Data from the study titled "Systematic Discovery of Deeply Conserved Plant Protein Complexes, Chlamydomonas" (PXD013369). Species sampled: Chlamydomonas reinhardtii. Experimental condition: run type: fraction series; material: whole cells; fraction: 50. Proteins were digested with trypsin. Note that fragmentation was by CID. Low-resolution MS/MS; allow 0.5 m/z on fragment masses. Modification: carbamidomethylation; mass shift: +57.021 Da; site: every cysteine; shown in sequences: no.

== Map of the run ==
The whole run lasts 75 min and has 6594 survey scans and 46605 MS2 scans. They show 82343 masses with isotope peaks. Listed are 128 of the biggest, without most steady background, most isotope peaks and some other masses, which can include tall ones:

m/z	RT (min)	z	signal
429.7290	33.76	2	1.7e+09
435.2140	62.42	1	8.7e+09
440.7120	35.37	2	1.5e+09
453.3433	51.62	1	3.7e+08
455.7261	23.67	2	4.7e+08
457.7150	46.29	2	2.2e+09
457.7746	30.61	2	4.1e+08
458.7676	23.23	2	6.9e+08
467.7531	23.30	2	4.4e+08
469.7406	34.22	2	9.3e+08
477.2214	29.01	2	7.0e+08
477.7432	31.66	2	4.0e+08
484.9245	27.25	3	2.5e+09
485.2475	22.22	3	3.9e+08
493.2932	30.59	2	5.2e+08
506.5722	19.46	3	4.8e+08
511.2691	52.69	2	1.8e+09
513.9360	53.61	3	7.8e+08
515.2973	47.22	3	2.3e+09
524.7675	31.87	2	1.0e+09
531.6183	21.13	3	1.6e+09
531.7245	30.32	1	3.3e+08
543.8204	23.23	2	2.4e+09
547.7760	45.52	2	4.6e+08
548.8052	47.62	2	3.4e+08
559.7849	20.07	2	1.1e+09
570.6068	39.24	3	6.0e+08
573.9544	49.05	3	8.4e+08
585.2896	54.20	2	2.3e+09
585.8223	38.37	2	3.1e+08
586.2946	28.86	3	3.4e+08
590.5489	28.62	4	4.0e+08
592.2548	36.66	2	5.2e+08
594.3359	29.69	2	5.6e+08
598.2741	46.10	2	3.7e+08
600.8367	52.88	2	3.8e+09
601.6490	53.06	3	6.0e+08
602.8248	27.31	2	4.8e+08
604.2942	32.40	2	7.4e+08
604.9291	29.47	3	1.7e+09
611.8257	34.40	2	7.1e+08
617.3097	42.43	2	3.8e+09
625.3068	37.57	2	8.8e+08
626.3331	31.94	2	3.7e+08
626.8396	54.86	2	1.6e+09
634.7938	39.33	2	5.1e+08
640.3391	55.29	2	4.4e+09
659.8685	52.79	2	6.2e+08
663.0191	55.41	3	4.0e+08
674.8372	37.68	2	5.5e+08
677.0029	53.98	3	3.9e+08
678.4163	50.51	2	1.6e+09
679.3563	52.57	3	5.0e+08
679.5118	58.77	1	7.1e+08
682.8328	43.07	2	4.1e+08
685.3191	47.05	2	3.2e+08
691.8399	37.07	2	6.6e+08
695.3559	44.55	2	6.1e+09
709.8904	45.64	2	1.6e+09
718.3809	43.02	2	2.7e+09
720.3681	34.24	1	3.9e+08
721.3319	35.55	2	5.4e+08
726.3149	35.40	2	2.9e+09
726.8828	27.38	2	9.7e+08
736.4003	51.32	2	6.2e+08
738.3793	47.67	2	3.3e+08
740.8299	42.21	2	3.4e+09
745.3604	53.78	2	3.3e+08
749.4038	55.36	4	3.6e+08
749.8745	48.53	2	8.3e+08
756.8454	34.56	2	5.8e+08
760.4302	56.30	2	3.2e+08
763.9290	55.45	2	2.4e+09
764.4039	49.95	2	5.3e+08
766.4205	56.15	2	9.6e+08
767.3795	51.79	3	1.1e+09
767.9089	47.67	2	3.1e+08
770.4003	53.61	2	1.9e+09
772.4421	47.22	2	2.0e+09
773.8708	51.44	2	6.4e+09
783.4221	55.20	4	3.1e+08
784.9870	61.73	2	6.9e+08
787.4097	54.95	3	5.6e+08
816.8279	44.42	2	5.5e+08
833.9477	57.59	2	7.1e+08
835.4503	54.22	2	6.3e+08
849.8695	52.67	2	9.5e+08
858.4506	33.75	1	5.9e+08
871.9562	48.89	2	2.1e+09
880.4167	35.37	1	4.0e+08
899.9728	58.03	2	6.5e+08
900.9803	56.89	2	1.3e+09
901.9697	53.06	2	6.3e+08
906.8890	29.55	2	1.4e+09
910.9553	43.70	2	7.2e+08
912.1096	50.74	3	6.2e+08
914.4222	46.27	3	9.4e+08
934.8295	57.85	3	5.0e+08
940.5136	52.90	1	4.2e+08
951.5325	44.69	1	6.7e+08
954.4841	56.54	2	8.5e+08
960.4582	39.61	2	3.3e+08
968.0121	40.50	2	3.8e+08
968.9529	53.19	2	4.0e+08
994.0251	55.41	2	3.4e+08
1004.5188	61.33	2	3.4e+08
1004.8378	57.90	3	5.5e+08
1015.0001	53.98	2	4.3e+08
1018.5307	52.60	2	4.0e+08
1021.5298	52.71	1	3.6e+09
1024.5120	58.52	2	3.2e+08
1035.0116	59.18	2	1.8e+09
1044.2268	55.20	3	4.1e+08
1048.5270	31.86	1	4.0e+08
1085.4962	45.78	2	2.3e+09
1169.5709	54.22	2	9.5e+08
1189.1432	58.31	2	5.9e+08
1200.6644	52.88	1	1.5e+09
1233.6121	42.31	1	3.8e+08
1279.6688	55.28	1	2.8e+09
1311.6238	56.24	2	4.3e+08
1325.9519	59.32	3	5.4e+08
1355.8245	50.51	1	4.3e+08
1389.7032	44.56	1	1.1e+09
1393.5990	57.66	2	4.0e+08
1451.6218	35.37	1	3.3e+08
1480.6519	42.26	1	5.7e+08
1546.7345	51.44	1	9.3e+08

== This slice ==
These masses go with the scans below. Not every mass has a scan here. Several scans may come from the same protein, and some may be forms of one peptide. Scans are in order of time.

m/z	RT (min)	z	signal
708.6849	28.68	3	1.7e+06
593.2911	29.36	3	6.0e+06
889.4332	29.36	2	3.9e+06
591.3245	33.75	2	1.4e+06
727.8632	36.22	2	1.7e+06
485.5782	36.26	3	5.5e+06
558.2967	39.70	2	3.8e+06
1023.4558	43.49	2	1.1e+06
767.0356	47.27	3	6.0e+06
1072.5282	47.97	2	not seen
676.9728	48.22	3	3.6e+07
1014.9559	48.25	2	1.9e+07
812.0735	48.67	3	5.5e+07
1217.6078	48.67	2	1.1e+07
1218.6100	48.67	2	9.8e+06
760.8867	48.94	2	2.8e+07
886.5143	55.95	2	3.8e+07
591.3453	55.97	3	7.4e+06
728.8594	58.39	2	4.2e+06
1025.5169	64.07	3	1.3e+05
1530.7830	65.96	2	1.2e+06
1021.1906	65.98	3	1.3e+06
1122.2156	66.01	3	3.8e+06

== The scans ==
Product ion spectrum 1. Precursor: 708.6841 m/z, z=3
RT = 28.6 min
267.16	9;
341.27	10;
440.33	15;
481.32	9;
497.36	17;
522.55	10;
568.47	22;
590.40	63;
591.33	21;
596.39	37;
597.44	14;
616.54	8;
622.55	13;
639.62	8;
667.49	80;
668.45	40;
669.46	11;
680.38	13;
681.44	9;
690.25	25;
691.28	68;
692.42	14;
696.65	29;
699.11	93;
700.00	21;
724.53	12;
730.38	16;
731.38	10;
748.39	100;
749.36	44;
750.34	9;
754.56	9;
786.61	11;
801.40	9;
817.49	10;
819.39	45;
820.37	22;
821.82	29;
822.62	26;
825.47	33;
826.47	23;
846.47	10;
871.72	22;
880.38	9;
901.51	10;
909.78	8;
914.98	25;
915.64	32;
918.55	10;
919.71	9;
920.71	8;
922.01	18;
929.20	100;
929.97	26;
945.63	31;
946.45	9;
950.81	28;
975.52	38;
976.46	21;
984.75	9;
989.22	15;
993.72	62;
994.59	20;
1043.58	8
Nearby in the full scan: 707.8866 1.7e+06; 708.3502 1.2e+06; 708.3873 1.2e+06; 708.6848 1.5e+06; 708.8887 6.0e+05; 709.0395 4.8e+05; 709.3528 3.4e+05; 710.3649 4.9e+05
Best hit: unassigned

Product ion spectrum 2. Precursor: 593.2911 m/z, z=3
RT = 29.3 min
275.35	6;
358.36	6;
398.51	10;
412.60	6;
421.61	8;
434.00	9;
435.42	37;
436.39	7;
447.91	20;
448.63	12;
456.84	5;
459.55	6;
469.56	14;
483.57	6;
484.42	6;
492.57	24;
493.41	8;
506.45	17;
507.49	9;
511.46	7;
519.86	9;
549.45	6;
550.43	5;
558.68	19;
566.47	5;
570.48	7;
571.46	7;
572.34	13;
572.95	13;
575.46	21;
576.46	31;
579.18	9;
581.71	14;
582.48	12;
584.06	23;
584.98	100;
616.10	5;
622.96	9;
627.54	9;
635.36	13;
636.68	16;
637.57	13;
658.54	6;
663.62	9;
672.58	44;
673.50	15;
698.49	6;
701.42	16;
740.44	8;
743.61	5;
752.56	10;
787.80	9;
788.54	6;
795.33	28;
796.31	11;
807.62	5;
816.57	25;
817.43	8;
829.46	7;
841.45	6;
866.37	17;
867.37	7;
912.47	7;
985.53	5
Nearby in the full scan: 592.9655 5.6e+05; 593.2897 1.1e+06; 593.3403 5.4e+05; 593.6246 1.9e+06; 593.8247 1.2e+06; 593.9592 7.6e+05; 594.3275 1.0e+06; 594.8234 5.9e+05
Best hit: NKGVEVLTAACEACQK
Confidence: 0.99
From: S1 motif domain-containing protein (CHLRE_12g490000v5, A0A2K3D261)
What each peak is:
275.35	6 (y2);
358.36	6 (unassigned);
398.51	10 (y6²⁺);
412.60	6 (unassigned);
421.61	8 (b8²⁺);
434.00	9 (y7²⁺);
435.42	37 (y3);
436.39	7 (y3+i);
447.91	20 (b9-H2O²⁺);
448.63	12 (unassigned);
456.84	5 (b9²⁺);
459.55	6 (unassigned);
469.56	14 (y8²⁺);
483.57	6 (unassigned);
484.42	6 (unassigned);
492.57	24 (b10²⁺);
493.41	8 (unassigned);
506.45	17 (y4);
507.49	9 (unassigned);
511.46	7 (unassigned);
519.86	9 (y9²⁺);
549.45	6 (unassigned);
550.43	5 (unassigned);
558.68	19 (unassigned);
566.47	5 (unassigned);
570.48	7 (unassigned);
571.46	7 (unassigned);
572.34	13 (b11²⁺);
572.95	13 (unassigned);
575.46	21 (unassigned);
576.46	31 (y10²⁺);
579.18	9 (unassigned);
581.71	14 (unassigned);
582.48	12 (unassigned);
584.06	23 (unassigned);
584.98	100 (unassigned);
616.10	5 (unassigned);
622.96	9 (unassigned);
627.54	9 (b6);
635.36	13 (y5);
636.68	16 (unassigned);
637.57	13 (unassigned);
658.54	6 (unassigned);
663.62	9 (b13-H2O²⁺);
672.58	44 (b13²⁺);
673.50	15 (unassigned);
698.49	6 (unassigned);
701.42	16 (unassigned);
740.44	8 (b7);
743.61	5 (unassigned);
752.56	10 (b14²⁺);
787.80	9 (unassigned);
788.54	6 (unassigned);
795.33	28 (y6);
796.31	11 (y6+i);
807.62	5 (unassigned);
816.57	25 (b15²⁺);
817.43	8 (unassigned);
829.46	7 (unassigned);
841.45	6 (b8);
866.37	17 (y7);
867.37	7 (y7+i);
912.47	7 (b9);
985.53	5 (unassigned)

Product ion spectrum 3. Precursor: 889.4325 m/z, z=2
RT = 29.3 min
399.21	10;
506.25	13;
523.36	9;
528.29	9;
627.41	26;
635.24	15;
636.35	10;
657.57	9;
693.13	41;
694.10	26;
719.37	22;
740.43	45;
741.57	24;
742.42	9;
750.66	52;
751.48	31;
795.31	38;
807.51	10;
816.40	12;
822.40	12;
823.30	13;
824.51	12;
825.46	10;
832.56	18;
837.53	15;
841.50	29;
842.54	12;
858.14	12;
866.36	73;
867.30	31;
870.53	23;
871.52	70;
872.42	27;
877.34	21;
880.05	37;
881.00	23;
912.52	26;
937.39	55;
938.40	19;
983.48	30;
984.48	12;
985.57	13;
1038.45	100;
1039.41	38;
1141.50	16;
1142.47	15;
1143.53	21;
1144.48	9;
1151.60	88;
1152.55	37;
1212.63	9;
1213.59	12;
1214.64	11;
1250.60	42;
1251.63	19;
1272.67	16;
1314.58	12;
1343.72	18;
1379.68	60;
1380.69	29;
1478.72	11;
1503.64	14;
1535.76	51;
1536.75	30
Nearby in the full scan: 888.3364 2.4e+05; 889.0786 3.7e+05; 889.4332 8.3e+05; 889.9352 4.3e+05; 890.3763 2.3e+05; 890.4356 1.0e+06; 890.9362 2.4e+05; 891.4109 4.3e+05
The same neutral mass as scan 2, at another charge and at about the same time. Recurring here: scan 2's b7, b8, b9, b15²⁺, y4, y5, y6 and y7.
Best hit: NKGVEVLTAACEACQK
Confidence: 0.99
From: S1 motif domain-containing protein (CHLRE_12g490000v5, A0A2K3D261)
What each peak is:
399.21	10 (b4);
506.25	13 (y4);
523.36	9 (unassigned);
528.29	9 (b5);
627.41	26 (b6);
635.24	15 (y5);
636.35	10 (unassigned);
657.57	9 (unassigned);
693.13	41 (unassigned);
694.10	26 (unassigned);
719.37	22 (unassigned);
740.43	45 (b7);
741.57	24 (b7+i);
742.42	9 (unassigned);
750.66	52 (unassigned);
751.48	31 (unassigned);
795.31	38 (y6);
807.51	10 (unassigned);
816.40	12 (b15²⁺);
822.40	12 (unassigned);
823.30	13 (unassigned);
824.51	12 (unassigned);
825.46	10 (unassigned);
832.56	18 (y15²⁺);
837.53	15 (unassigned);
841.50	29 (b8);
842.54	12 (b8+i);
858.14	12 (unassigned);
866.36	73 (y7);
867.30	31 (y7+i);
870.53	23 (unassigned);
871.52	70 (unassigned);
872.42	27 (unassigned);
877.34	21 (unassigned);
880.05	37 (precursor-H2O²⁺);
881.00	23 (unassigned);
912.52	26 (b9);
937.39	55 (y8);
938.40	19 (y8+i);
983.48	30 (b10);
984.48	12 (b10+i);
985.57	13 (unassigned);
1038.45	100 (y9);
1039.41	38 (y9+i);
1141.50	16 (unassigned);
1142.47	15 (unassigned);
1143.53	21 (b11);
1144.48	9 (b11+i);
1151.60	88 (y10);
1152.55	37 (y10+i);
1212.63	9 (unassigned);
1213.59	12 (unassigned);
1214.64	11 (unassigned);
1250.60	42 (y11);
1251.63	19 (y11+i);
1272.67	16 (b12);
1314.58	12 (unassigned);
1343.72	18 (b13);
1379.68	60 (y12);
1380.69	29 (y12+i);
1478.72	11 (y13);
1503.64	14 (b14);
1535.76	51 (y14);
1536.75	30 (y14+i)

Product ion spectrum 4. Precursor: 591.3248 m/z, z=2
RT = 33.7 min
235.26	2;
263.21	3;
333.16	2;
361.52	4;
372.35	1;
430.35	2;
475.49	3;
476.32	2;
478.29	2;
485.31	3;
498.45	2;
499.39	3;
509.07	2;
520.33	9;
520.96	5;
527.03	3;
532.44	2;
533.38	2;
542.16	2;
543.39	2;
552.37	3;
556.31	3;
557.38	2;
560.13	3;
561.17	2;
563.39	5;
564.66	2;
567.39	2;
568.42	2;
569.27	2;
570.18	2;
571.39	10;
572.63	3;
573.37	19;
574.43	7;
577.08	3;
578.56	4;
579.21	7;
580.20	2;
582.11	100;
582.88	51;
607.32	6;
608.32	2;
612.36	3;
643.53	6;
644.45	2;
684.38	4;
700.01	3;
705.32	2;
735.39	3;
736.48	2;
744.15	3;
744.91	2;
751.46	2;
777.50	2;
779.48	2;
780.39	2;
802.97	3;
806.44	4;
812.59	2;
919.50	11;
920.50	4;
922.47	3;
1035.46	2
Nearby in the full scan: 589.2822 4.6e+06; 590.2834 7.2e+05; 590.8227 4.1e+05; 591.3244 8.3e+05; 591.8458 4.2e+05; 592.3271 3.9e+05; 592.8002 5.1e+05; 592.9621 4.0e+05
Best hit: YVLTTQTLDK
Confidence: 0.80
From: S1 motif domain-containing protein (CHLRE_12g490000v5, A0A2K3D261), if the peptide is right
What each peak is:
235.26	2 (a2);
263.21	3 (b2);
333.16	2 (unassigned);
361.52	4 (unassigned);
372.35	1 (unassigned);
430.35	2 (unassigned);
475.49	3 (unassigned);
476.32	2 (unassigned);
478.29	2 (unassigned);
485.31	3 (unassigned);
498.45	2 (unassigned);
499.39	3 (unassigned);
509.07	2 (unassigned);
520.33	9 (unassigned);
520.96	5 (unassigned);
527.03	3 (unassigned);
532.44	2 (unassigned);
533.38	2 (unassigned);
542.16	2 (unassigned);
543.39	2 (unassigned);
552.37	3 (unassigned);
556.31	3 (unassigned);
557.38	2 (unassigned);
560.13	3 (unassigned);
561.17	2 (unassigned);
563.39	5 (unassigned);
564.66	2 (unassigned);
567.39	2 (unassigned);
568.42	2 (unassigned);
569.27	2 (unassigned);
570.18	2 (unassigned);
571.39	10 (unassigned);
572.63	3 (unassigned);
573.37	19 (unassigned);
574.43	7 (unassigned);
577.08	3 (unassigned);
578.56	4 (unassigned);
579.21	7 (unassigned);
580.20	2 (unassigned);
582.11	100 (precursor-H2O²⁺);
582.88	51 (unassigned);
607.32	6 (unassigned);
608.32	2 (unassigned);
612.36	3 (unassigned);
643.53	6 (unassigned);
644.45	2 (unassigned);
684.38	4 (unassigned);
700.01	3 (unassigned);
705.32	2 (y6);
735.39	3 (unassigned);
736.48	2 (unassigned);
744.15	3 (unassigned);
744.91	2 (unassigned);
751.46	2 (unassigned);
777.50	2 (unassigned);
779.48	2 (unassigned);
780.39	2 (unassigned);
802.97	3 (unassigned);
806.44	4 (y7);
812.59	2 (unassigned);
919.50	11 (y8);
920.50	4 (unassigned);
922.47	3 (unassigned);
1035.46	2 (unassigned)

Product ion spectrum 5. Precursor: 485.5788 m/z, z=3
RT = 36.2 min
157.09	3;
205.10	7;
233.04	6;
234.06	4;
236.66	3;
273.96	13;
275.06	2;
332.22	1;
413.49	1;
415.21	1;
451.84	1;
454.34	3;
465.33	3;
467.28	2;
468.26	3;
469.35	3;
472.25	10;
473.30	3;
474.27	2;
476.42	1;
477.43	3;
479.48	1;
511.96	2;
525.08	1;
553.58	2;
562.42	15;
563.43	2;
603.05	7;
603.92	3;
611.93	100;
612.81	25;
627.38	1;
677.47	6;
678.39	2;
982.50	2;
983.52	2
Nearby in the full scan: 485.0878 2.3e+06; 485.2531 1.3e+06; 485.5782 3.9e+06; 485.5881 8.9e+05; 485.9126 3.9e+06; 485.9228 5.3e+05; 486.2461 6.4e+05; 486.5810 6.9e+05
Best hit: TMVTDEGDAIFKK
Confidence: 0.99
From: S1 motif domain-containing protein (CHLRE_12g490000v5, A0A2K3D261)
What each peak is:
157.09	3 (unassigned);
205.10	7 (a2);
233.04	6 (b2);
234.06	4 (unassigned);
236.66	3 (unassigned);
273.96	13 (unassigned);
275.06	2 (unassigned);
332.22	1 (unassigned);
413.49	1 (unassigned);
415.21	1 (unassigned);
451.84	1 (unassigned);
454.34	3 (y8²⁺);
465.33	3 (unassigned);
467.28	2 (unassigned);
468.26	3 (unassigned);
469.35	3 (unassigned);
472.25	10 (unassigned);
473.30	3 (unassigned);
474.27	2 (unassigned);
476.42	1 (unassigned);
477.43	3 (unassigned);
479.48	1 (unassigned);
511.96	2 (unassigned);
525.08	1 (unassigned);
553.58	2 (unassigned);
562.42	15 (y10²⁺);
563.43	2 (unassigned);
603.05	7 (unassigned);
603.92	3 (unassigned);
611.93	100 (y11²⁺);
612.81	25 (unassigned);
627.38	1 (unassigned);
677.47	6 (unassigned);
678.39	2 (unassigned);
982.50	2 (unassigned);
983.52	2 (unassigned)

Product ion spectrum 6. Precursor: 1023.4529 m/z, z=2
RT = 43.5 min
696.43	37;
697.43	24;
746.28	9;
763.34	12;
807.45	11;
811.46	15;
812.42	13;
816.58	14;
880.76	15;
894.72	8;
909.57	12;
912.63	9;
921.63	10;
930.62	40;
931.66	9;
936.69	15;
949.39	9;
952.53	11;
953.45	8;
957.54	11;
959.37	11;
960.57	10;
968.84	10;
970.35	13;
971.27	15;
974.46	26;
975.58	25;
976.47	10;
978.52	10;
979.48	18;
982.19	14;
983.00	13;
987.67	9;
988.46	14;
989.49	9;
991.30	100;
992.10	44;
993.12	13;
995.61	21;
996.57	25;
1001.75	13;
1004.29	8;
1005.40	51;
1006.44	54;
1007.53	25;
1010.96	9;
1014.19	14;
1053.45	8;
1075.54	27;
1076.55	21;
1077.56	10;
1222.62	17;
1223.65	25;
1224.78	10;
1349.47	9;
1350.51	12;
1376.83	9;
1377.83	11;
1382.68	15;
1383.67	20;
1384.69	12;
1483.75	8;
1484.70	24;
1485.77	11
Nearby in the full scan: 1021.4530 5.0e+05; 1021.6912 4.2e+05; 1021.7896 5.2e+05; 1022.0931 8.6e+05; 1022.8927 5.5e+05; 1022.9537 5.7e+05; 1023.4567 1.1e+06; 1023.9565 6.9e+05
Best hit: ADVEM[+15.9949]TCFTYDGIEHIK at M+1
Confidence: 0.99
From: S1 motif domain-containing protein (CHLRE_12g490000v5, A0A2K3D261)
What each peak is:
696.43	37 (y6);
697.43	24 (unassigned);
746.28	9 (unassigned);
763.34	12 (unassigned);
807.45	11 (unassigned);
811.46	15 (y7);
812.42	13 (unassigned);
816.58	14 (unassigned);
880.76	15 (unassigned);
894.72	8 (unassigned);
909.57	12 (unassigned);
912.63	9 (unassigned);
921.63	10 (unassigned);
930.62	40 (unassigned);
931.66	9 (unassigned);
936.69	15 (unassigned);
949.39	9 (unassigned);
952.53	11 (unassigned);
953.45	8 (unassigned);
957.54	11 (unassigned);
959.37	11 (unassigned);
960.57	10 (unassigned);
968.84	10 (unassigned);
970.35	13 (b8);
971.27	15 (unassigned);
974.46	26 (y8);
975.58	25 (unassigned);
976.47	10 (unassigned);
978.52	10 (unassigned);
979.48	18 (unassigned);
982.19	14 (unassigned);
983.00	13 (unassigned);
987.67	9 (y16²⁺);
988.46	14 (unassigned);
989.49	9 (unassigned);
991.30	100 (unassigned);
992.10	44 (unassigned);
993.12	13 (unassigned);
995.61	21 (unassigned);
996.57	25 (unassigned);
1001.75	13 (unassigned);
1004.29	8 (unassigned);
1005.40	51 (unassigned);
1006.44	54 (unassigned);
1007.53	25 (unassigned);
1010.96	9 (unassigned);
1014.19	14 (precursor-H2O²⁺);
1053.45	8 (b9-H2O);
1075.54	27 (y9);
1076.55	21 (y9+i);
1077.56	10 (unassigned);
1222.62	17 (y10);
1223.65	25 (unassigned);
1224.78	10 (unassigned);
1349.47	9 (b11);
1350.51	12 (unassigned);
1376.83	9 (unassigned);
1377.83	11 (unassigned);
1382.68	15 (y11);
1383.67	20 (unassigned);
1384.69	12 (unassigned);
1483.75	8 (y12);
1484.70	24 (unassigned);
1485.77	11 (unassigned)

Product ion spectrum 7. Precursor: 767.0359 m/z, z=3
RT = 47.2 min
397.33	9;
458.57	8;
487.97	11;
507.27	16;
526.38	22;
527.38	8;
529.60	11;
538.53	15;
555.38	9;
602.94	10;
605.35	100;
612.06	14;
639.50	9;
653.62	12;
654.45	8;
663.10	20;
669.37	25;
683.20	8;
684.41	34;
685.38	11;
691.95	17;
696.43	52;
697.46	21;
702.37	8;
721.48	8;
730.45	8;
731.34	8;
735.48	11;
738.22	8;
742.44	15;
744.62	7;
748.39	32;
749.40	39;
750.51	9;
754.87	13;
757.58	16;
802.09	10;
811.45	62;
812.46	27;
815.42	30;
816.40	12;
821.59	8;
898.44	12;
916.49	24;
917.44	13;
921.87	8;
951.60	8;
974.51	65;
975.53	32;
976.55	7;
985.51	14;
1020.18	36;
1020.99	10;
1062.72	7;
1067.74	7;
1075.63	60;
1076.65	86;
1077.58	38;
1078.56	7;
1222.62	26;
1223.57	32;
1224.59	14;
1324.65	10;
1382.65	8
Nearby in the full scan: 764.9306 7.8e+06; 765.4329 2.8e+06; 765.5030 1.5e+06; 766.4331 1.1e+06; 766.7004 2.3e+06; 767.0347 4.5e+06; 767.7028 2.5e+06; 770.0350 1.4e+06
Best hit: IRADVEMTCFTYDGIEHIK at M+1
Confidence: 0.99
From: S1 motif domain-containing protein (CHLRE_12g490000v5, A0A2K3D261)
What each peak is:
397.33	9 (y3);
458.57	8 (unassigned);
487.97	11 (y8²⁺);
507.27	16 (unassigned);
526.38	22 (y4);
527.38	8 (unassigned);
529.60	11 (unassigned);
538.53	15 (y9²⁺);
555.38	9 (b5);
602.94	10 (y10-H2O²⁺);
605.35	100 (unassigned);
612.06	14 (y10²⁺);
639.50	9 (y5);
653.62	12 (unassigned);
654.45	8 (unassigned);
663.10	20 (b11²⁺);
669.37	25 (unassigned);
683.20	8 (unassigned);
684.41	34 (b6);
685.38	11 (b6+i);
691.95	17 (y11²⁺);
696.43	52 (y6);
697.46	21 (y6+i);
702.37	8 (unassigned);
721.48	8 (unassigned);
730.45	8 (unassigned);
731.34	8 (unassigned);
735.48	11 (b12-H2O²⁺);
738.22	8 (unassigned);
742.44	15 (y12²⁺);
744.62	7 (b12²⁺);
748.39	32 (unassigned);
749.40	39 (unassigned);
750.51	9 (unassigned);
754.87	13 (unassigned);
757.58	16 (unassigned);
802.09	10 (b13²⁺);
811.45	62 (y7);
812.46	27 (y7+i);
815.42	30 (b7);
816.40	12 (b7+i);
821.59	8 (b14-H2O²⁺);
898.44	12 (b8-H2O);
916.49	24 (b8);
917.44	13 (b8+i);
921.87	8 (y15²⁺);
951.60	8 (b16²⁺);
974.51	65 (y8);
975.53	32 (y8+i);
976.55	7 (unassigned);
985.51	14 (unassigned);
1020.18	36 (b17²⁺);
1020.99	10 (unassigned);
1062.72	7 (unassigned);
1067.74	7 (b18-H2O²⁺);
1075.63	60 (y9);
1076.65	86 (b18²⁺);
1077.58	38 (unassigned);
1078.56	7 (unassigned);
1222.62	26 (y10);
1223.57	32 (b10);
1224.59	14 (b10+i);
1324.65	10 (b11);
1382.65	8 (y11)

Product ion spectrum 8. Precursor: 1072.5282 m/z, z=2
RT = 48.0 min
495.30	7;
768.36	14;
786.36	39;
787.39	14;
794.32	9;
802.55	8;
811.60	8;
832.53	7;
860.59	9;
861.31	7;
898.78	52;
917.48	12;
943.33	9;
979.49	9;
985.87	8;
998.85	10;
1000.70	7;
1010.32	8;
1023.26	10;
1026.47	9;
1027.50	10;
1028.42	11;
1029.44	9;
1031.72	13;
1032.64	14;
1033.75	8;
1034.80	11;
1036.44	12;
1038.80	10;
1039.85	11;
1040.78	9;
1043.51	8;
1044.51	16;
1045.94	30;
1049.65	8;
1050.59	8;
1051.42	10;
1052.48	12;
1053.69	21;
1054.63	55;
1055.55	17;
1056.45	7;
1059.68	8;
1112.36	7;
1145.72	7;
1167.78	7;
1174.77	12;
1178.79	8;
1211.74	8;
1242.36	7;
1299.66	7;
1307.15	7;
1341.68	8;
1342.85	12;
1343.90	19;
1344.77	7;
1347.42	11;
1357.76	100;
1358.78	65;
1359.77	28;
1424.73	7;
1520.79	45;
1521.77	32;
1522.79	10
Best hit: MYEAKYPEVDDVVMVQVK at M+1
Confidence: 0.90
From: S1 motif domain-containing protein (CHLRE_12g490000v5, A0A2K3D261)
What each peak is:
495.30	7 (b4);
768.36	14 (b6-H2O);
786.36	39 (b6);
787.39	14 (b6+i);
794.32	9 (unassigned);
802.55	8 (y7);
811.60	8 (unassigned);
832.53	7 (unassigned);
860.59	9 (y15²⁺);
861.31	7 (unassigned);
898.78	52 (unassigned);
917.48	12 (y8);
943.33	9 (unassigned);
979.49	9 (unassigned);
985.87	8 (unassigned);
998.85	10 (unassigned);
1000.70	7 (unassigned);
1010.32	8 (unassigned);
1023.26	10 (unassigned);
1026.47	9 (unassigned);
1027.50	10 (unassigned);
1028.42	11 (unassigned);
1029.44	9 (unassigned);
1031.72	13 (unassigned);
1032.64	14 (y9);
1033.75	8 (y9+i);
1034.80	11 (unassigned);
1036.44	12 (unassigned);
1038.80	10 (unassigned);
1039.85	11 (unassigned);
1040.78	9 (unassigned);
1043.51	8 (unassigned);
1044.51	16 (unassigned);
1045.94	30 (unassigned);
1049.65	8 (unassigned);
1050.59	8 (unassigned);
1051.42	10 (unassigned);
1052.48	12 (unassigned);
1053.69	21 (unassigned);
1054.63	55 (unassigned);
1055.55	17 (unassigned);
1056.45	7 (unassigned);
1059.68	8 (unassigned);
1112.36	7 (unassigned);
1145.72	7 (unassigned);
1167.78	7 (unassigned);
1174.77	12 (unassigned);
1178.79	8 (unassigned);
1211.74	8 (unassigned);
1242.36	7 (unassigned);
1299.66	7 (unassigned);
1307.15	7 (unassigned);
1341.68	8 (b11);
1342.85	12 (unassigned);
1343.90	19 (unassigned);
1344.77	7 (unassigned);
1347.42	11 (unassigned);
1357.76	100 (y12);
1358.78	65 (y12+i);
1359.77	28 (unassigned);
1424.73	7 (unassigned);
1520.79	45 (y13);
1521.77	32 (y13+i);
1522.79	10 (unassigned)

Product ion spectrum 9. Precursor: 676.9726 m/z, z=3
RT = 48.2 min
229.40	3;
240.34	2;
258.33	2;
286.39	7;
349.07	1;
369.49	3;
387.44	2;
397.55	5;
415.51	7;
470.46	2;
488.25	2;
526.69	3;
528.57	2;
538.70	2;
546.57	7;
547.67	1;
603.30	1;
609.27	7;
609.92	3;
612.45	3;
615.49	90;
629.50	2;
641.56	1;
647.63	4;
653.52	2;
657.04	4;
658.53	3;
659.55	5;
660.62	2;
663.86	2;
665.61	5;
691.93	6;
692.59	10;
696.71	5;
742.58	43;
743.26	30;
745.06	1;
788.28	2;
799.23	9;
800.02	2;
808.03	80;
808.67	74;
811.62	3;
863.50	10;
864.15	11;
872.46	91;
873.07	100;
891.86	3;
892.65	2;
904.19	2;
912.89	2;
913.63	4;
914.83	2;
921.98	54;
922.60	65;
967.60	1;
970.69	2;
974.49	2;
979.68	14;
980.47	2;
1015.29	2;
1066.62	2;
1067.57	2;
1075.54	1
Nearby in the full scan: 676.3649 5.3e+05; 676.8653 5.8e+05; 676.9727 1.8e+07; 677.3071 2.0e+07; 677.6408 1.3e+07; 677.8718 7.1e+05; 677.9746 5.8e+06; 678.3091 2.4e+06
Best hit: ADVEMTCFTYDGIEHIK
Confidence: 0.99
From: S1 motif domain-containing protein (CHLRE_12g490000v5, A0A2K3D261)
What each peak is:
229.40	3 (unassigned);
240.34	2 (unassigned);
258.33	2 (a3);
286.39	7 (b3);
349.07	1 (unassigned);
369.49	3 (unassigned);
387.44	2 (unassigned);
397.55	5 (y3);
415.51	7 (b4);
470.46	2 (unassigned);
488.25	2 (y8²⁺);
526.69	3 (y4);
528.57	2 (unassigned);
538.70	2 (unassigned);
546.57	7 (b5);
547.67	1 (b5+i);
603.30	1 (unassigned);
609.27	7 (unassigned);
609.92	3 (unassigned);
612.45	3 (unassigned);
615.49	90 (unassigned);
629.50	2 (unassigned);
641.56	1 (unassigned);
647.63	4 (b6);
653.52	2 (unassigned);
657.04	4 (unassigned);
658.53	3 (b11-H2O²⁺);
659.55	5 (unassigned);
660.62	2 (unassigned);
663.86	2 (unassigned);
665.61	5 (unassigned);
691.93	6 (unassigned);
692.59	10 (unassigned);
696.71	5 (y6);
742.58	43 (y12²⁺);
743.26	30 (unassigned);
745.06	1 (unassigned);
788.28	2 (unassigned);
799.23	9 (y13-H2O²⁺);
800.02	2 (unassigned);
808.03	80 (y13²⁺ or b14-H2O²⁺);
808.67	74 (unassigned);
811.62	3 (y7);
863.50	10 (unassigned);
864.15	11 (unassigned);
872.46	91 (y14²⁺);
873.07	100 (unassigned);
891.86	3 (unassigned);
892.65	2 (unassigned);
904.19	2 (unassigned);
912.89	2 (unassigned);
913.63	4 (unassigned);
914.83	2 (unassigned);
921.98	54 (y15²⁺);
922.60	65 (unassigned);
967.60	1 (unassigned);
970.69	2 (unassigned);
974.49	2 (unassigned);
979.68	14 (y16²⁺);
980.47	2 (unassigned);
1015.29	2 (unassigned);
1066.62	2 (unassigned);
1067.57	2 (unassigned);
1075.54	1 (unassigned)

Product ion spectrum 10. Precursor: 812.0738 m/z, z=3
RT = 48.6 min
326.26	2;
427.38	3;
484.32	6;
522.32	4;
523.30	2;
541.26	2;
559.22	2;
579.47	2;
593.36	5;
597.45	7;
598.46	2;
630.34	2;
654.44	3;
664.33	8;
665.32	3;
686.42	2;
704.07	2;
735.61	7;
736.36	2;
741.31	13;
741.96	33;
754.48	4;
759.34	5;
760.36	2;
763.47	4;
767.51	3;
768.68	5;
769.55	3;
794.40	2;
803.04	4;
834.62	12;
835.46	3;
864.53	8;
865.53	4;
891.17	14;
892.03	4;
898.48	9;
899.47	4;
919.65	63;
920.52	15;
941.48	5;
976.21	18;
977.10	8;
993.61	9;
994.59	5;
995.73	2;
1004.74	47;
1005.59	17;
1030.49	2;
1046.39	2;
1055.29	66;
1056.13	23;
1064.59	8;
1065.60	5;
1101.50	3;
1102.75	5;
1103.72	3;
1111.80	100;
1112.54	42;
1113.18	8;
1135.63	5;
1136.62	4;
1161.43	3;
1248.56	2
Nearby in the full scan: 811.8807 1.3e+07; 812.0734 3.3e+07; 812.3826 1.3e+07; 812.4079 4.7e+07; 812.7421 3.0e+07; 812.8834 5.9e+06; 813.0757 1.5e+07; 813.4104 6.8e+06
Best hit: IVITGIGICSVHGNDPDTFYQK
Confidence: 0.99
From: 3-oxoacyl-[acyl-carrier-protein] synthase (CHLRE_11g467723v5, A0A2K3D7U3)
What each peak is:
326.26	2 (b3);
427.38	3 (b4);
484.32	6 (b5);
522.32	4 (unassigned);
523.30	2 (unassigned);
541.26	2 (unassigned);
559.22	2 (unassigned);
579.47	2 (b6-H2O);
593.36	5 (unassigned);
597.45	7 (b6);
598.46	2 (b6+i);
630.34	2 (unassigned);
654.44	3 (unassigned);
664.33	8 (unassigned);
665.32	3 (unassigned);
686.42	2 (y5);
704.07	2 (unassigned);
735.61	7 (unassigned);
736.36	2 (unassigned);
741.31	13 (unassigned);
741.96	33 (unassigned);
754.48	4 (y13²⁺);
759.34	5 (unassigned);
760.36	2 (unassigned);
763.47	4 (unassigned);
767.51	3 (b8);
768.68	5 (unassigned);
769.55	3 (unassigned);
794.40	2 (unassigned);
803.04	4 (unassigned);
834.62	12 (y14²⁺);
835.46	3 (unassigned);
864.53	8 (unassigned);
865.53	4 (unassigned);
891.17	14 (y15²⁺);
892.03	4 (unassigned);
898.48	9 (y7);
899.47	4 (y7+i);
919.65	63 (y16²⁺);
920.52	15 (unassigned);
941.48	5 (unassigned);
976.21	18 (y17²⁺);
977.10	8 (unassigned);
993.61	9 (unassigned);
994.59	5 (unassigned);
995.73	2 (unassigned);
1004.74	47 (y18²⁺);
1005.59	17 (unassigned);
1030.49	2 (unassigned);
1046.39	2 (unassigned);
1055.29	66 (y19²⁺);
1056.13	23 (unassigned);
1064.59	8 (unassigned);
1065.60	5 (unassigned);
1101.50	3 (unassigned);
1102.75	5 (unassigned);
1103.72	3 (unassigned);
1111.80	100 (y20²⁺);
1112.54	42 (unassigned);
1113.18	8 (unassigned);
1135.63	5 (unassigned);
1136.62	4 (unassigned);
1161.43	3 (unassigned);
1248.56	2 (unassigned)

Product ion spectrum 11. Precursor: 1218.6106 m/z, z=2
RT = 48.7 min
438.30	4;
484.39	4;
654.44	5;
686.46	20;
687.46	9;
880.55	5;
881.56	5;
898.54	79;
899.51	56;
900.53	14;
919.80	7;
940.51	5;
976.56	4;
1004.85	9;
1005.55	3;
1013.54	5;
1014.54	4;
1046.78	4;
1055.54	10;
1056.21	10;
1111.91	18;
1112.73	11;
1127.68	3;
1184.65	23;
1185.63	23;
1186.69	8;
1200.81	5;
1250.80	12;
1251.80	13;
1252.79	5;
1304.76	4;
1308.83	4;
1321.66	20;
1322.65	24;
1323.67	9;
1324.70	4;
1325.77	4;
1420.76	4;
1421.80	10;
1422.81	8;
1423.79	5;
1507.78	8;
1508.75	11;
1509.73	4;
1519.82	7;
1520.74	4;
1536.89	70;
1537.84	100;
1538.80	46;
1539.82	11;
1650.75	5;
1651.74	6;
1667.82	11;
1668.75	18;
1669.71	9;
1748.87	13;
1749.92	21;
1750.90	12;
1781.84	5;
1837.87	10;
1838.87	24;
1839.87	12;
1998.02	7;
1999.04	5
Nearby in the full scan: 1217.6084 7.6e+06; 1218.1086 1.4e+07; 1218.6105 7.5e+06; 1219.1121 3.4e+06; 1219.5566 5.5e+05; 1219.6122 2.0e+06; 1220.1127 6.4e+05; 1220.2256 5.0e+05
Best hit: IVITGIGICSVHGN[+0.9840]DPDTFYQK at M+1
Confidence: 0.90
From: 3-oxoacyl-[acyl-carrier-protein] synthase (CHLRE_11g467723v5, A0A2K3D7U3)
What each peak is:
438.30	4 (y3);
484.39	4 (b5);
654.44	5 (b7);
686.46	20 (y5);
687.46	9 (y5+i);
880.55	5 (y7-H2O);
881.56	5 (y7-NH3);
898.54	79 (y7);
899.51	56 (y7+i);
900.53	14 (unassigned);
919.80	7 (unassigned);
940.51	5 (unassigned);
976.56	4 (y17²⁺);
1004.85	9 (unassigned);
1005.55	3 (unassigned);
1013.54	5 (y8);
1014.54	4 (unassigned);
1046.78	4 (unassigned);
1055.54	10 (y19²⁺);
1056.21	10 (unassigned);
1111.91	18 (unassigned);
1112.73	11 (unassigned);
1127.68	3 (unassigned);
1184.65	23 (unassigned);
1185.63	23 (y10);
1186.69	8 (y10+i);
1200.81	5 (unassigned);
1250.80	12 (b12);
1251.80	13 (unassigned);
1252.79	5 (unassigned);
1304.76	4 (y11-H2O);
1308.83	4 (unassigned);
1321.66	20 (unassigned);
1322.65	24 (y11);
1323.67	9 (y11+i);
1324.70	4 (unassigned);
1325.77	4 (unassigned);
1420.76	4 (unassigned);
1421.80	10 (y12);
1422.81	8 (unassigned);
1423.79	5 (unassigned);
1507.78	8 (unassigned);
1508.75	11 (y13);
1509.73	4 (y13+i);
1519.82	7 (b15-H2O);
1520.74	4 (unassigned);
1536.89	70 (unassigned);
1537.84	100 (b15);
1538.80	46 (b15+i);
1539.82	11 (unassigned);
1650.75	5 (y14-H2O);
1651.74	6 (y14-NH3);
1667.82	11 (unassigned);
1668.75	18 (y14);
1669.71	9 (y14+i);
1748.87	13 (unassigned);
1749.92	21 (b17);
1750.90	12 (b17+i);
1781.84	5 (y15);
1837.87	10 (unassigned);
1838.87	24 (y16);
1839.87	12 (y16+i);
1998.02	7 (b19);
1999.04	5 (b19+i)

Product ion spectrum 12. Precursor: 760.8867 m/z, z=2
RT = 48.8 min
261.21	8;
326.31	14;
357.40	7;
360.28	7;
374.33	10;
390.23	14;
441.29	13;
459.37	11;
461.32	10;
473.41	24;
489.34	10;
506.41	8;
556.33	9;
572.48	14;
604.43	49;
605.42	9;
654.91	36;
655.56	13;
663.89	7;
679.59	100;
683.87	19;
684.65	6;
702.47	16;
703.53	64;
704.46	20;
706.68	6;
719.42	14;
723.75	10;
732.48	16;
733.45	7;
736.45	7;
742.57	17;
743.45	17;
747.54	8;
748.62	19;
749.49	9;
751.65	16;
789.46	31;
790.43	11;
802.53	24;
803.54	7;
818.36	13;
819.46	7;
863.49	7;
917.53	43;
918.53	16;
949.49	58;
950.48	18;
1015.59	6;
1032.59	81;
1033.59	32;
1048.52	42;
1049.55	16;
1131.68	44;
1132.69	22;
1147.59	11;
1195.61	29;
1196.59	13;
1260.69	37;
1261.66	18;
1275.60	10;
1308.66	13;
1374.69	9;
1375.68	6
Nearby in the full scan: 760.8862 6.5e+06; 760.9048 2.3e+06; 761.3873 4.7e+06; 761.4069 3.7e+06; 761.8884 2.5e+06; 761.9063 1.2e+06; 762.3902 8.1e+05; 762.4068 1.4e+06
Best hit: YPEVDDVVMVQVK
Confidence: 0.99
From: S1 motif domain-containing protein (CHLRE_12g490000v5, A0A2K3D261)
What each peak is:
261.21	8 (b2);
326.31	14 (unassigned);
357.40	7 (y3-NH3);
360.28	7 (unassigned);
374.33	10 (y3);
390.23	14 (b3);
441.29	13 (unassigned);
459.37	11 (y8²⁺);
461.32	10 (a4);
473.41	24 (y4);
489.34	10 (b4);
506.41	8 (unassigned);
556.33	9 (unassigned);
572.48	14 (unassigned);
604.43	49 (y5);
605.42	9 (y5+i);
654.91	36 (unassigned);
655.56	13 (unassigned);
663.89	7 (unassigned);
679.59	100 (y12²⁺);
683.87	19 (unassigned);
684.65	6 (unassigned);
702.47	16 (unassigned);
703.53	64 (y6);
704.46	20 (y6+i);
706.68	6 (unassigned);
719.42	14 (b6);
723.75	10 (unassigned);
732.48	16 (unassigned);
733.45	7 (unassigned);
736.45	7 (unassigned);
742.57	17 (unassigned);
743.45	17 (unassigned);
747.54	8 (unassigned);
748.62	19 (unassigned);
749.49	9 (unassigned);
751.65	16 (unassigned);
789.46	31 (unassigned);
790.43	11 (unassigned);
802.53	24 (y7);
803.54	7 (y7+i);
818.36	13 (b7);
819.46	7 (b7+i);
863.49	7 (unassigned);
917.53	43 (y8);
918.53	16 (y8+i);
949.49	58 (unassigned);
950.48	18 (unassigned);
1015.59	6 (y9-NH3);
1032.59	81 (y9);
1033.59	32 (y9+i);
1048.52	42 (b9);
1049.55	16 (b9+i);
1131.68	44 (y10);
1132.69	22 (y10+i);
1147.59	11 (b10);
1195.61	29 (unassigned);
1196.59	13 (unassigned);
1260.69	37 (y11);
1261.66	18 (y11+i);
1275.60	10 (b11);
1308.66	13 (unassigned);
1374.69	9 (b12);
1375.68	6 (b12+i)

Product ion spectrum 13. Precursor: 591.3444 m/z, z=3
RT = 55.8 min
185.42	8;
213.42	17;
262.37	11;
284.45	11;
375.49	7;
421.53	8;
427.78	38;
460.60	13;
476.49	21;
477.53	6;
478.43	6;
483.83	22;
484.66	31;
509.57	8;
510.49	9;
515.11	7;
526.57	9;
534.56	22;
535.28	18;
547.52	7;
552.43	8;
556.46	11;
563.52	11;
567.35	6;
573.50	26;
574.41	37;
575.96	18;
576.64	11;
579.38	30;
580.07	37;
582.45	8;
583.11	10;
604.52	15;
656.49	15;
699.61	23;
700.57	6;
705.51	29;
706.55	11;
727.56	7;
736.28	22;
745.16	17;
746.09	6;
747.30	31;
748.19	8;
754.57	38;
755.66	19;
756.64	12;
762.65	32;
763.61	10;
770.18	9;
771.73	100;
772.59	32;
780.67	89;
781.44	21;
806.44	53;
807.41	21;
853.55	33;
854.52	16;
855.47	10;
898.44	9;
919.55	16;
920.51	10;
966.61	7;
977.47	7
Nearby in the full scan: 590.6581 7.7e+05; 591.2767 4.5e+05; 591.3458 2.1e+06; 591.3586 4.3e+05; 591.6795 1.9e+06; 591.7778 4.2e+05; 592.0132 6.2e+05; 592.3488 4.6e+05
Best hit: LVAPPLYVLTTQTLDK
Confidence: 0.99
From: S1 motif domain-containing protein (CHLRE_12g490000v5, A0A2K3D261)
What each peak is:
185.42	8 (unassigned);
213.42	17 (b2);
262.37	11 (y2);
284.45	11 (b3);
375.49	7 (y3);
421.53	8 (unassigned);
427.78	38 (unassigned);
460.60	13 (y8²⁺);
476.49	21 (y4);
477.53	6 (y4+i);
478.43	6 (unassigned);
483.83	22 (b9²⁺);
484.66	31 (unassigned);
509.57	8 (unassigned);
510.49	9 (unassigned);
515.11	7 (unassigned);
526.57	9 (unassigned);
534.56	22 (b10²⁺);
535.28	18 (unassigned);
547.52	7 (unassigned);
552.43	8 (unassigned);
556.46	11 (unassigned);
563.52	11 (a6);
567.35	6 (unassigned);
573.50	26 (b6-H2O);
574.41	37 (unassigned);
575.96	18 (b11-H2O²⁺);
576.64	11 (unassigned);
579.38	30 (unassigned);
580.07	37 (unassigned);
582.45	8 (y10-H2O²⁺);
583.11	10 (unassigned);
604.52	15 (y5);
656.49	15 (unassigned);
699.61	23 (b13²⁺);
700.57	6 (unassigned);
705.51	29 (y6);
706.55	11 (y6+i);
727.56	7 (unassigned);
736.28	22 (unassigned);
745.16	17 (y13²⁺);
746.09	6 (unassigned);
747.30	31 (b14-H2O²⁺);
748.19	8 (unassigned);
754.57	38 (b7);
755.66	19 (b7+i);
756.64	12 (unassigned);
762.65	32 (unassigned);
763.61	10 (unassigned);
770.18	9 (unassigned);
771.73	100 (unassigned);
772.59	32 (unassigned);
780.67	89 (y14²⁺);
781.44	21 (unassigned);
806.44	53 (y7);
807.41	21 (y7+i);
853.55	33 (b8);
854.52	16 (b8+i);
855.47	10 (unassigned);
898.44	9 (unassigned);
919.55	16 (y8);
920.51	10 (y8+i);
966.61	7 (b9);
977.47	7 (unassigned)

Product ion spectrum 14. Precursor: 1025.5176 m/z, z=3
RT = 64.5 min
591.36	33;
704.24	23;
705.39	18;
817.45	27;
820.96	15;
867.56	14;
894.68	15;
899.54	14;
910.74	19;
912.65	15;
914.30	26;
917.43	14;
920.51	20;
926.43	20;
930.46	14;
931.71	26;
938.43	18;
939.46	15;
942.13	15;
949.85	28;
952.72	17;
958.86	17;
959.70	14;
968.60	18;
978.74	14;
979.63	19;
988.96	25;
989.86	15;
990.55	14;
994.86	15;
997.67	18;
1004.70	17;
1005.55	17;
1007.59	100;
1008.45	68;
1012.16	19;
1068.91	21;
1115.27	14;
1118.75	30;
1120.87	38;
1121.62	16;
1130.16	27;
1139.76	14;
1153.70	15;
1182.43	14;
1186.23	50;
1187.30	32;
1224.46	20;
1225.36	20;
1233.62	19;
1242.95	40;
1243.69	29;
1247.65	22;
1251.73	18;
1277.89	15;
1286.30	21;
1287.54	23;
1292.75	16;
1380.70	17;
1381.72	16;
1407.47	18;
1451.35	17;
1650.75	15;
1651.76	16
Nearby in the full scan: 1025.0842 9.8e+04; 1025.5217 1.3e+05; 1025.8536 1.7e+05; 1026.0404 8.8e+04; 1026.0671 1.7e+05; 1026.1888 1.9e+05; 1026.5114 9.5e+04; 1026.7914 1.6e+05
Best hit: SIAEM[+15.9949]GAYVSLLEYNGIEGMILLSELSR
Confidence: 0.90
From: S1 motif domain-containing protein (CHLRE_12g490000v5, A0A2K3D261)
What each peak is:
591.36	33 (y5);
704.24	23 (y6);
705.39	18 (unassigned);
817.45	27 (y7);
820.96	15 (unassigned);
867.56	14 (unassigned);
894.68	15 (unassigned);
899.54	14 (unassigned);
910.74	19 (unassigned);
912.65	15 (y16²⁺);
914.30	26 (b17²⁺);
917.43	14 (unassigned);
920.51	20 (unassigned);
926.43	20 (unassigned);
930.46	14 (y8);
931.71	26 (unassigned);
938.43	18 (b9);
939.46	15 (unassigned);
942.13	15 (unassigned);
949.85	28 (unassigned);
952.72	17 (unassigned);
958.86	17 (unassigned);
959.70	14 (unassigned);
968.60	18 (unassigned);
978.74	14 (unassigned);
979.63	19 (unassigned);
988.96	25 (unassigned);
989.86	15 (unassigned);
990.55	14 (unassigned);
994.86	15 (unassigned);
997.67	18 (unassigned);
1004.70	17 (unassigned);
1005.55	17 (unassigned);
1007.59	100 (b19²⁺);
1008.45	68 (unassigned);
1012.16	19 (unassigned);
1068.91	21 (y19²⁺);
1115.27	14 (unassigned);
1118.75	30 (y10 or y20²⁺);
1120.87	38 (b21-H2O²⁺);
1121.62	16 (unassigned);
1130.16	27 (unassigned);
1139.76	14 (unassigned);
1153.70	15 (unassigned);
1182.43	14 (unassigned);
1186.23	50 (b22²⁺);
1187.30	32 (unassigned);
1224.46	20 (unassigned);
1225.36	20 (unassigned);
1233.62	19 (b12-H2O or b23-H2O²⁺);
1242.95	40 (b23²⁺);
1243.69	29 (unassigned);
1247.65	22 (y11);
1251.73	18 (b12);
1277.89	15 (unassigned);
1286.30	21 (b24²⁺);
1287.54	23 (unassigned);
1292.75	16 (unassigned);
1380.70	17 (b13);
1381.72	16 (b13+i);
1407.47	18 (b26²⁺);
1451.35	17 (unassigned);
1650.75	15 (unassigned);
1651.76	16 (unassigned)

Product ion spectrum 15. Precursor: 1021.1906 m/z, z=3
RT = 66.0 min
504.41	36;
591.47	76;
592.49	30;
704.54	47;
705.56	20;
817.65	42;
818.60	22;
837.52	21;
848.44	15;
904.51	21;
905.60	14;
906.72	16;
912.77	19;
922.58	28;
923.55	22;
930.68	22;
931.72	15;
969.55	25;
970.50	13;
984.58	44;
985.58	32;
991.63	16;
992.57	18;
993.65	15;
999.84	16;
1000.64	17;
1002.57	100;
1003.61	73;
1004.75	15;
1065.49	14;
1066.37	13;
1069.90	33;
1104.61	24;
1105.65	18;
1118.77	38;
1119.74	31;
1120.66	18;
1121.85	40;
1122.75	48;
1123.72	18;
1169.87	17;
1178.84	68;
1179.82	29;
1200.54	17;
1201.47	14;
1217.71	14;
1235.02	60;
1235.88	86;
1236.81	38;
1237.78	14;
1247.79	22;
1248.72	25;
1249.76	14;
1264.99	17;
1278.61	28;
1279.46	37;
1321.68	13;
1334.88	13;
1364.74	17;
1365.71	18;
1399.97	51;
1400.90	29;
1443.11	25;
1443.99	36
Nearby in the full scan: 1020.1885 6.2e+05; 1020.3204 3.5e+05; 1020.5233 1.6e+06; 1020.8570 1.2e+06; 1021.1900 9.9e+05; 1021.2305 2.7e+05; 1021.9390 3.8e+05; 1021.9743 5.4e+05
Best hit: SIAEMGAYVSLLEYN[+0.9840]GIEGMILLSELSR at M+2
Confidence: 0.90
From: S1 motif domain-containing protein (CHLRE_12g490000v5, A0A2K3D261)
What each peak is:
504.41	36 (y4);
591.47	76 (y5);
592.49	30 (y5+i);
704.54	47 (y6);
705.56	20 (y6+i);
817.65	42 (y7);
818.60	22 (y7+i);
837.52	21 (unassigned);
848.44	15 (y15²⁺);
904.51	21 (unassigned);
905.60	14 (unassigned);
906.72	16 (unassigned);
912.77	19 (unassigned);
922.58	28 (b9);
923.55	22 (unassigned);
930.68	22 (y8);
931.72	15 (y8+i);
969.55	25 (y17²⁺);
970.50	13 (unassigned);
984.58	44 (unassigned);
985.58	32 (unassigned);
991.63	16 (unassigned);
992.57	18 (unassigned);
993.65	15 (unassigned);
999.84	16 (unassigned);
1000.64	17 (unassigned);
1002.57	100 (unassigned);
1003.61	73 (unassigned);
1004.75	15 (unassigned);
1065.49	14 (unassigned);
1066.37	13 (unassigned);
1069.90	33 (y19²⁺);
1104.61	24 (b11-H2O);
1105.65	18 (b11-H2O+i);
1118.77	38 (y10);
1119.74	31 (y10+i);
1120.66	18 (unassigned);
1121.85	40 (unassigned);
1122.75	48 (unassigned);
1123.72	18 (unassigned);
1169.87	17 (b22-H2O²⁺);
1178.84	68 (b22²⁺);
1179.82	29 (unassigned);
1200.54	17 (unassigned);
1201.47	14 (unassigned);
1217.71	14 (b12-H2O);
1235.02	60 (b23²⁺);
1235.88	86 (unassigned);
1236.81	38 (unassigned);
1237.78	14 (unassigned);
1247.79	22 (y11);
1248.72	25 (unassigned);
1249.76	14 (unassigned);
1264.99	17 (y23²⁺);
1278.61	28 (unassigned);
1279.46	37 (unassigned);
1321.68	13 (unassigned);
1334.88	13 (unassigned);
1364.74	17 (b13);
1365.71	18 (b13+i);
1399.97	51 (b26²⁺);
1400.90	29 (unassigned);
1443.11	25 (unassigned);
1443.99	36 (unassigned)

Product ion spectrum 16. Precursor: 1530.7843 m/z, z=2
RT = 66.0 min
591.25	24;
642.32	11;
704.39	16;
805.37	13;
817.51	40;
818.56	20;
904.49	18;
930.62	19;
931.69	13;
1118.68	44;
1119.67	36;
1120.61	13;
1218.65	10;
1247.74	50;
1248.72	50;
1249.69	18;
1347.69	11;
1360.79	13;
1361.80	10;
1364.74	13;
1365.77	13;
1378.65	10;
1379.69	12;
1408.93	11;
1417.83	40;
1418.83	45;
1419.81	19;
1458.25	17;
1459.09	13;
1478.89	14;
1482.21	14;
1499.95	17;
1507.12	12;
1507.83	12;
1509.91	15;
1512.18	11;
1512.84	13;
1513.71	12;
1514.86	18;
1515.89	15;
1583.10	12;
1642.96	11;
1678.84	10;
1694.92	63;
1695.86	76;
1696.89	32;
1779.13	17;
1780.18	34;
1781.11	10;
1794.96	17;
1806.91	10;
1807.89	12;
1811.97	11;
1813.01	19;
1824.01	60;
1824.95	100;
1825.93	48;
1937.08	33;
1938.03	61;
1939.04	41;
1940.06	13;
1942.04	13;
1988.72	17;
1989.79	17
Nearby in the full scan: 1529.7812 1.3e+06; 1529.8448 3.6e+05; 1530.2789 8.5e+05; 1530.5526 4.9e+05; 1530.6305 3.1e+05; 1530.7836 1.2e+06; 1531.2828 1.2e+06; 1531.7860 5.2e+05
Best hit: SIAEMGAYVSLLEYN[+0.9840]GIEGMILLSELSR at M+1
Confidence: 0.90
From: S1 motif domain-containing protein (CHLRE_12g490000v5, A0A2K3D261)
What each peak is:
591.25	24 (y5);
642.32	11 (b7-H2O);
704.39	16 (y6);
805.37	13 (b8-H2O);
817.51	40 (y7);
818.56	20 (y7+i);
904.49	18 (b9-H2O);
930.62	19 (y8);
931.69	13 (y8+i);
1118.68	44 (y10);
1119.67	36 (y10+i);
1120.61	13 (unassigned);
1218.65	10 (b12-NH3);
1247.74	50 (y11);
1248.72	50 (unassigned);
1249.69	18 (unassigned);
1347.69	11 (b13-NH3);
1360.79	13 (y12);
1361.80	10 (y12+i);
1364.74	13 (b13);
1365.77	13 (b13+i);
1378.65	10 (unassigned);
1379.69	12 (unassigned);
1408.93	11 (unassigned);
1417.83	40 (y13);
1418.83	45 (unassigned);
1419.81	19 (unassigned);
1458.25	17 (unassigned);
1459.09	13 (unassigned);
1478.89	14 (unassigned);
1482.21	14 (unassigned);
1499.95	17 (unassigned);
1507.12	12 (unassigned);
1507.83	12 (unassigned);
1509.91	15 (unassigned);
1512.18	11 (unassigned);
1512.84	13 (unassigned);
1513.71	12 (unassigned);
1514.86	18 (y14-H2O);
1515.89	15 (y14-H2O+i);
1583.10	12 (unassigned);
1642.96	11 (b15);
1678.84	10 (y15-NH3);
1694.92	63 (unassigned);
1695.86	76 (y15);
1696.89	32 (y15+i);
1779.13	17 (unassigned);
1780.18	34 (unassigned);
1781.11	10 (unassigned);
1794.96	17 (b17-H2O);
1806.91	10 (y16-H2O);
1807.89	12 (unassigned);
1811.97	11 (unassigned);
1813.01	19 (b17);
1824.01	60 (unassigned);
1824.95	100 (y16);
1825.93	48 (y16+i);
1937.08	33 (unassigned);
1938.03	61 (y17);
1939.04	41 (y17+i);
1940.06	13 (unassigned);
1942.04	13 (b18);
1988.72	17 (unassigned);
1989.79	17 (unassigned)

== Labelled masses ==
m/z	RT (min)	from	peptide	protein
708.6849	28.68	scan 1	no label	-
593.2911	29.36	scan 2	NKGVEVLTAACEACQK	S1 motif domain-containing protein (A0A2K3D261)
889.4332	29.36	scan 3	NKGVEVLTAACEACQK	S1 motif domain-containing protein (A0A2K3D261)
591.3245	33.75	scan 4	YVLTTQTLDK (uncertain)	S1 motif domain-containing protein (A0A2K3D261), if the peptide is right
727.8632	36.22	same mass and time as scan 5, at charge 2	TMVTDEGDAIFKK	S1 motif domain-containing protein (A0A2K3D261)
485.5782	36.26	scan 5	TMVTDEGDAIFKK	S1 motif domain-containing protein (A0A2K3D261)
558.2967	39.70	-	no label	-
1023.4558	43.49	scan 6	ADVEM[+15.9949]TCFTYDGIEHIK at M+1	S1 motif domain-containing protein (A0A2K3D261)
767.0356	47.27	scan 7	IRADVEMTCFTYDGIEHIK at M+1	S1 motif domain-containing protein (A0A2K3D261)
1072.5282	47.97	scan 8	MYEAKYPEVDDVVMVQVK at M+1	S1 motif domain-containing protein (A0A2K3D261)
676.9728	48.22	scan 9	ADVEMTCFTYDGIEHIK	S1 motif domain-containing protein (A0A2K3D261)
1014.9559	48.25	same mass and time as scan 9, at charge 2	ADVEMTCFTYDGIEHIK	S1 motif domain-containing protein (A0A2K3D261)
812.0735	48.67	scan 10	IVITGIGICSVHGNDPDTFYQK	3-oxoacyl-[acyl-carrier-protein] synthase (A0A2K3D7U3)
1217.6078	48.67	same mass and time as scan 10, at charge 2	IVITGIGICSVHGNDPDTFYQK	3-oxoacyl-[acyl-carrier-protein] synthase (A0A2K3D7U3)
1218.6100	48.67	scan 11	IVITGIGICSVHGN[+0.9840]DPDTFYQK at M+1	3-oxoacyl-[acyl-carrier-protein] synthase (A0A2K3D7U3)
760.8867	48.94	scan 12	YPEVDDVVMVQVK	S1 motif domain-containing protein (A0A2K3D261)
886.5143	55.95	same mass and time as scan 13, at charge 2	LVAPPLYVLTTQTLDK	S1 motif domain-containing protein (A0A2K3D261)
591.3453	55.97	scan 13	LVAPPLYVLTTQTLDK	S1 motif domain-containing protein (A0A2K3D261)
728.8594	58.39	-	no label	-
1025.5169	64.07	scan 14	SIAEM[+15.9949]GAYVSLLEYNGIEGMILLSELSR	S1 motif domain-containing protein (A0A2K3D261)
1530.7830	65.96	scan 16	SIAEMGAYVSLLEYN[+0.9840]GIEGMILLSELSR at M+1	S1 motif domain-containing protein (A0A2K3D261)
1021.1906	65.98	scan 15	SIAEMGAYVSLLEYN[+0.9840]GIEGMILLSELSR at M+2	S1 motif domain-containing protein (A0A2K3D261)
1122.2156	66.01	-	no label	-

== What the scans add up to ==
- Scans 2, 3, 5, 6, 7, 8, 9, 12, 13, 14, 15 and 16: 8 peptides of S1 motif domain-containing protein (CHLRE_12g490000v5, A0A2K3D261). These scans cover residues 9-54, 148-160, 196-214 and 234-265 of its 333 residues. Scan 4 may belong here too.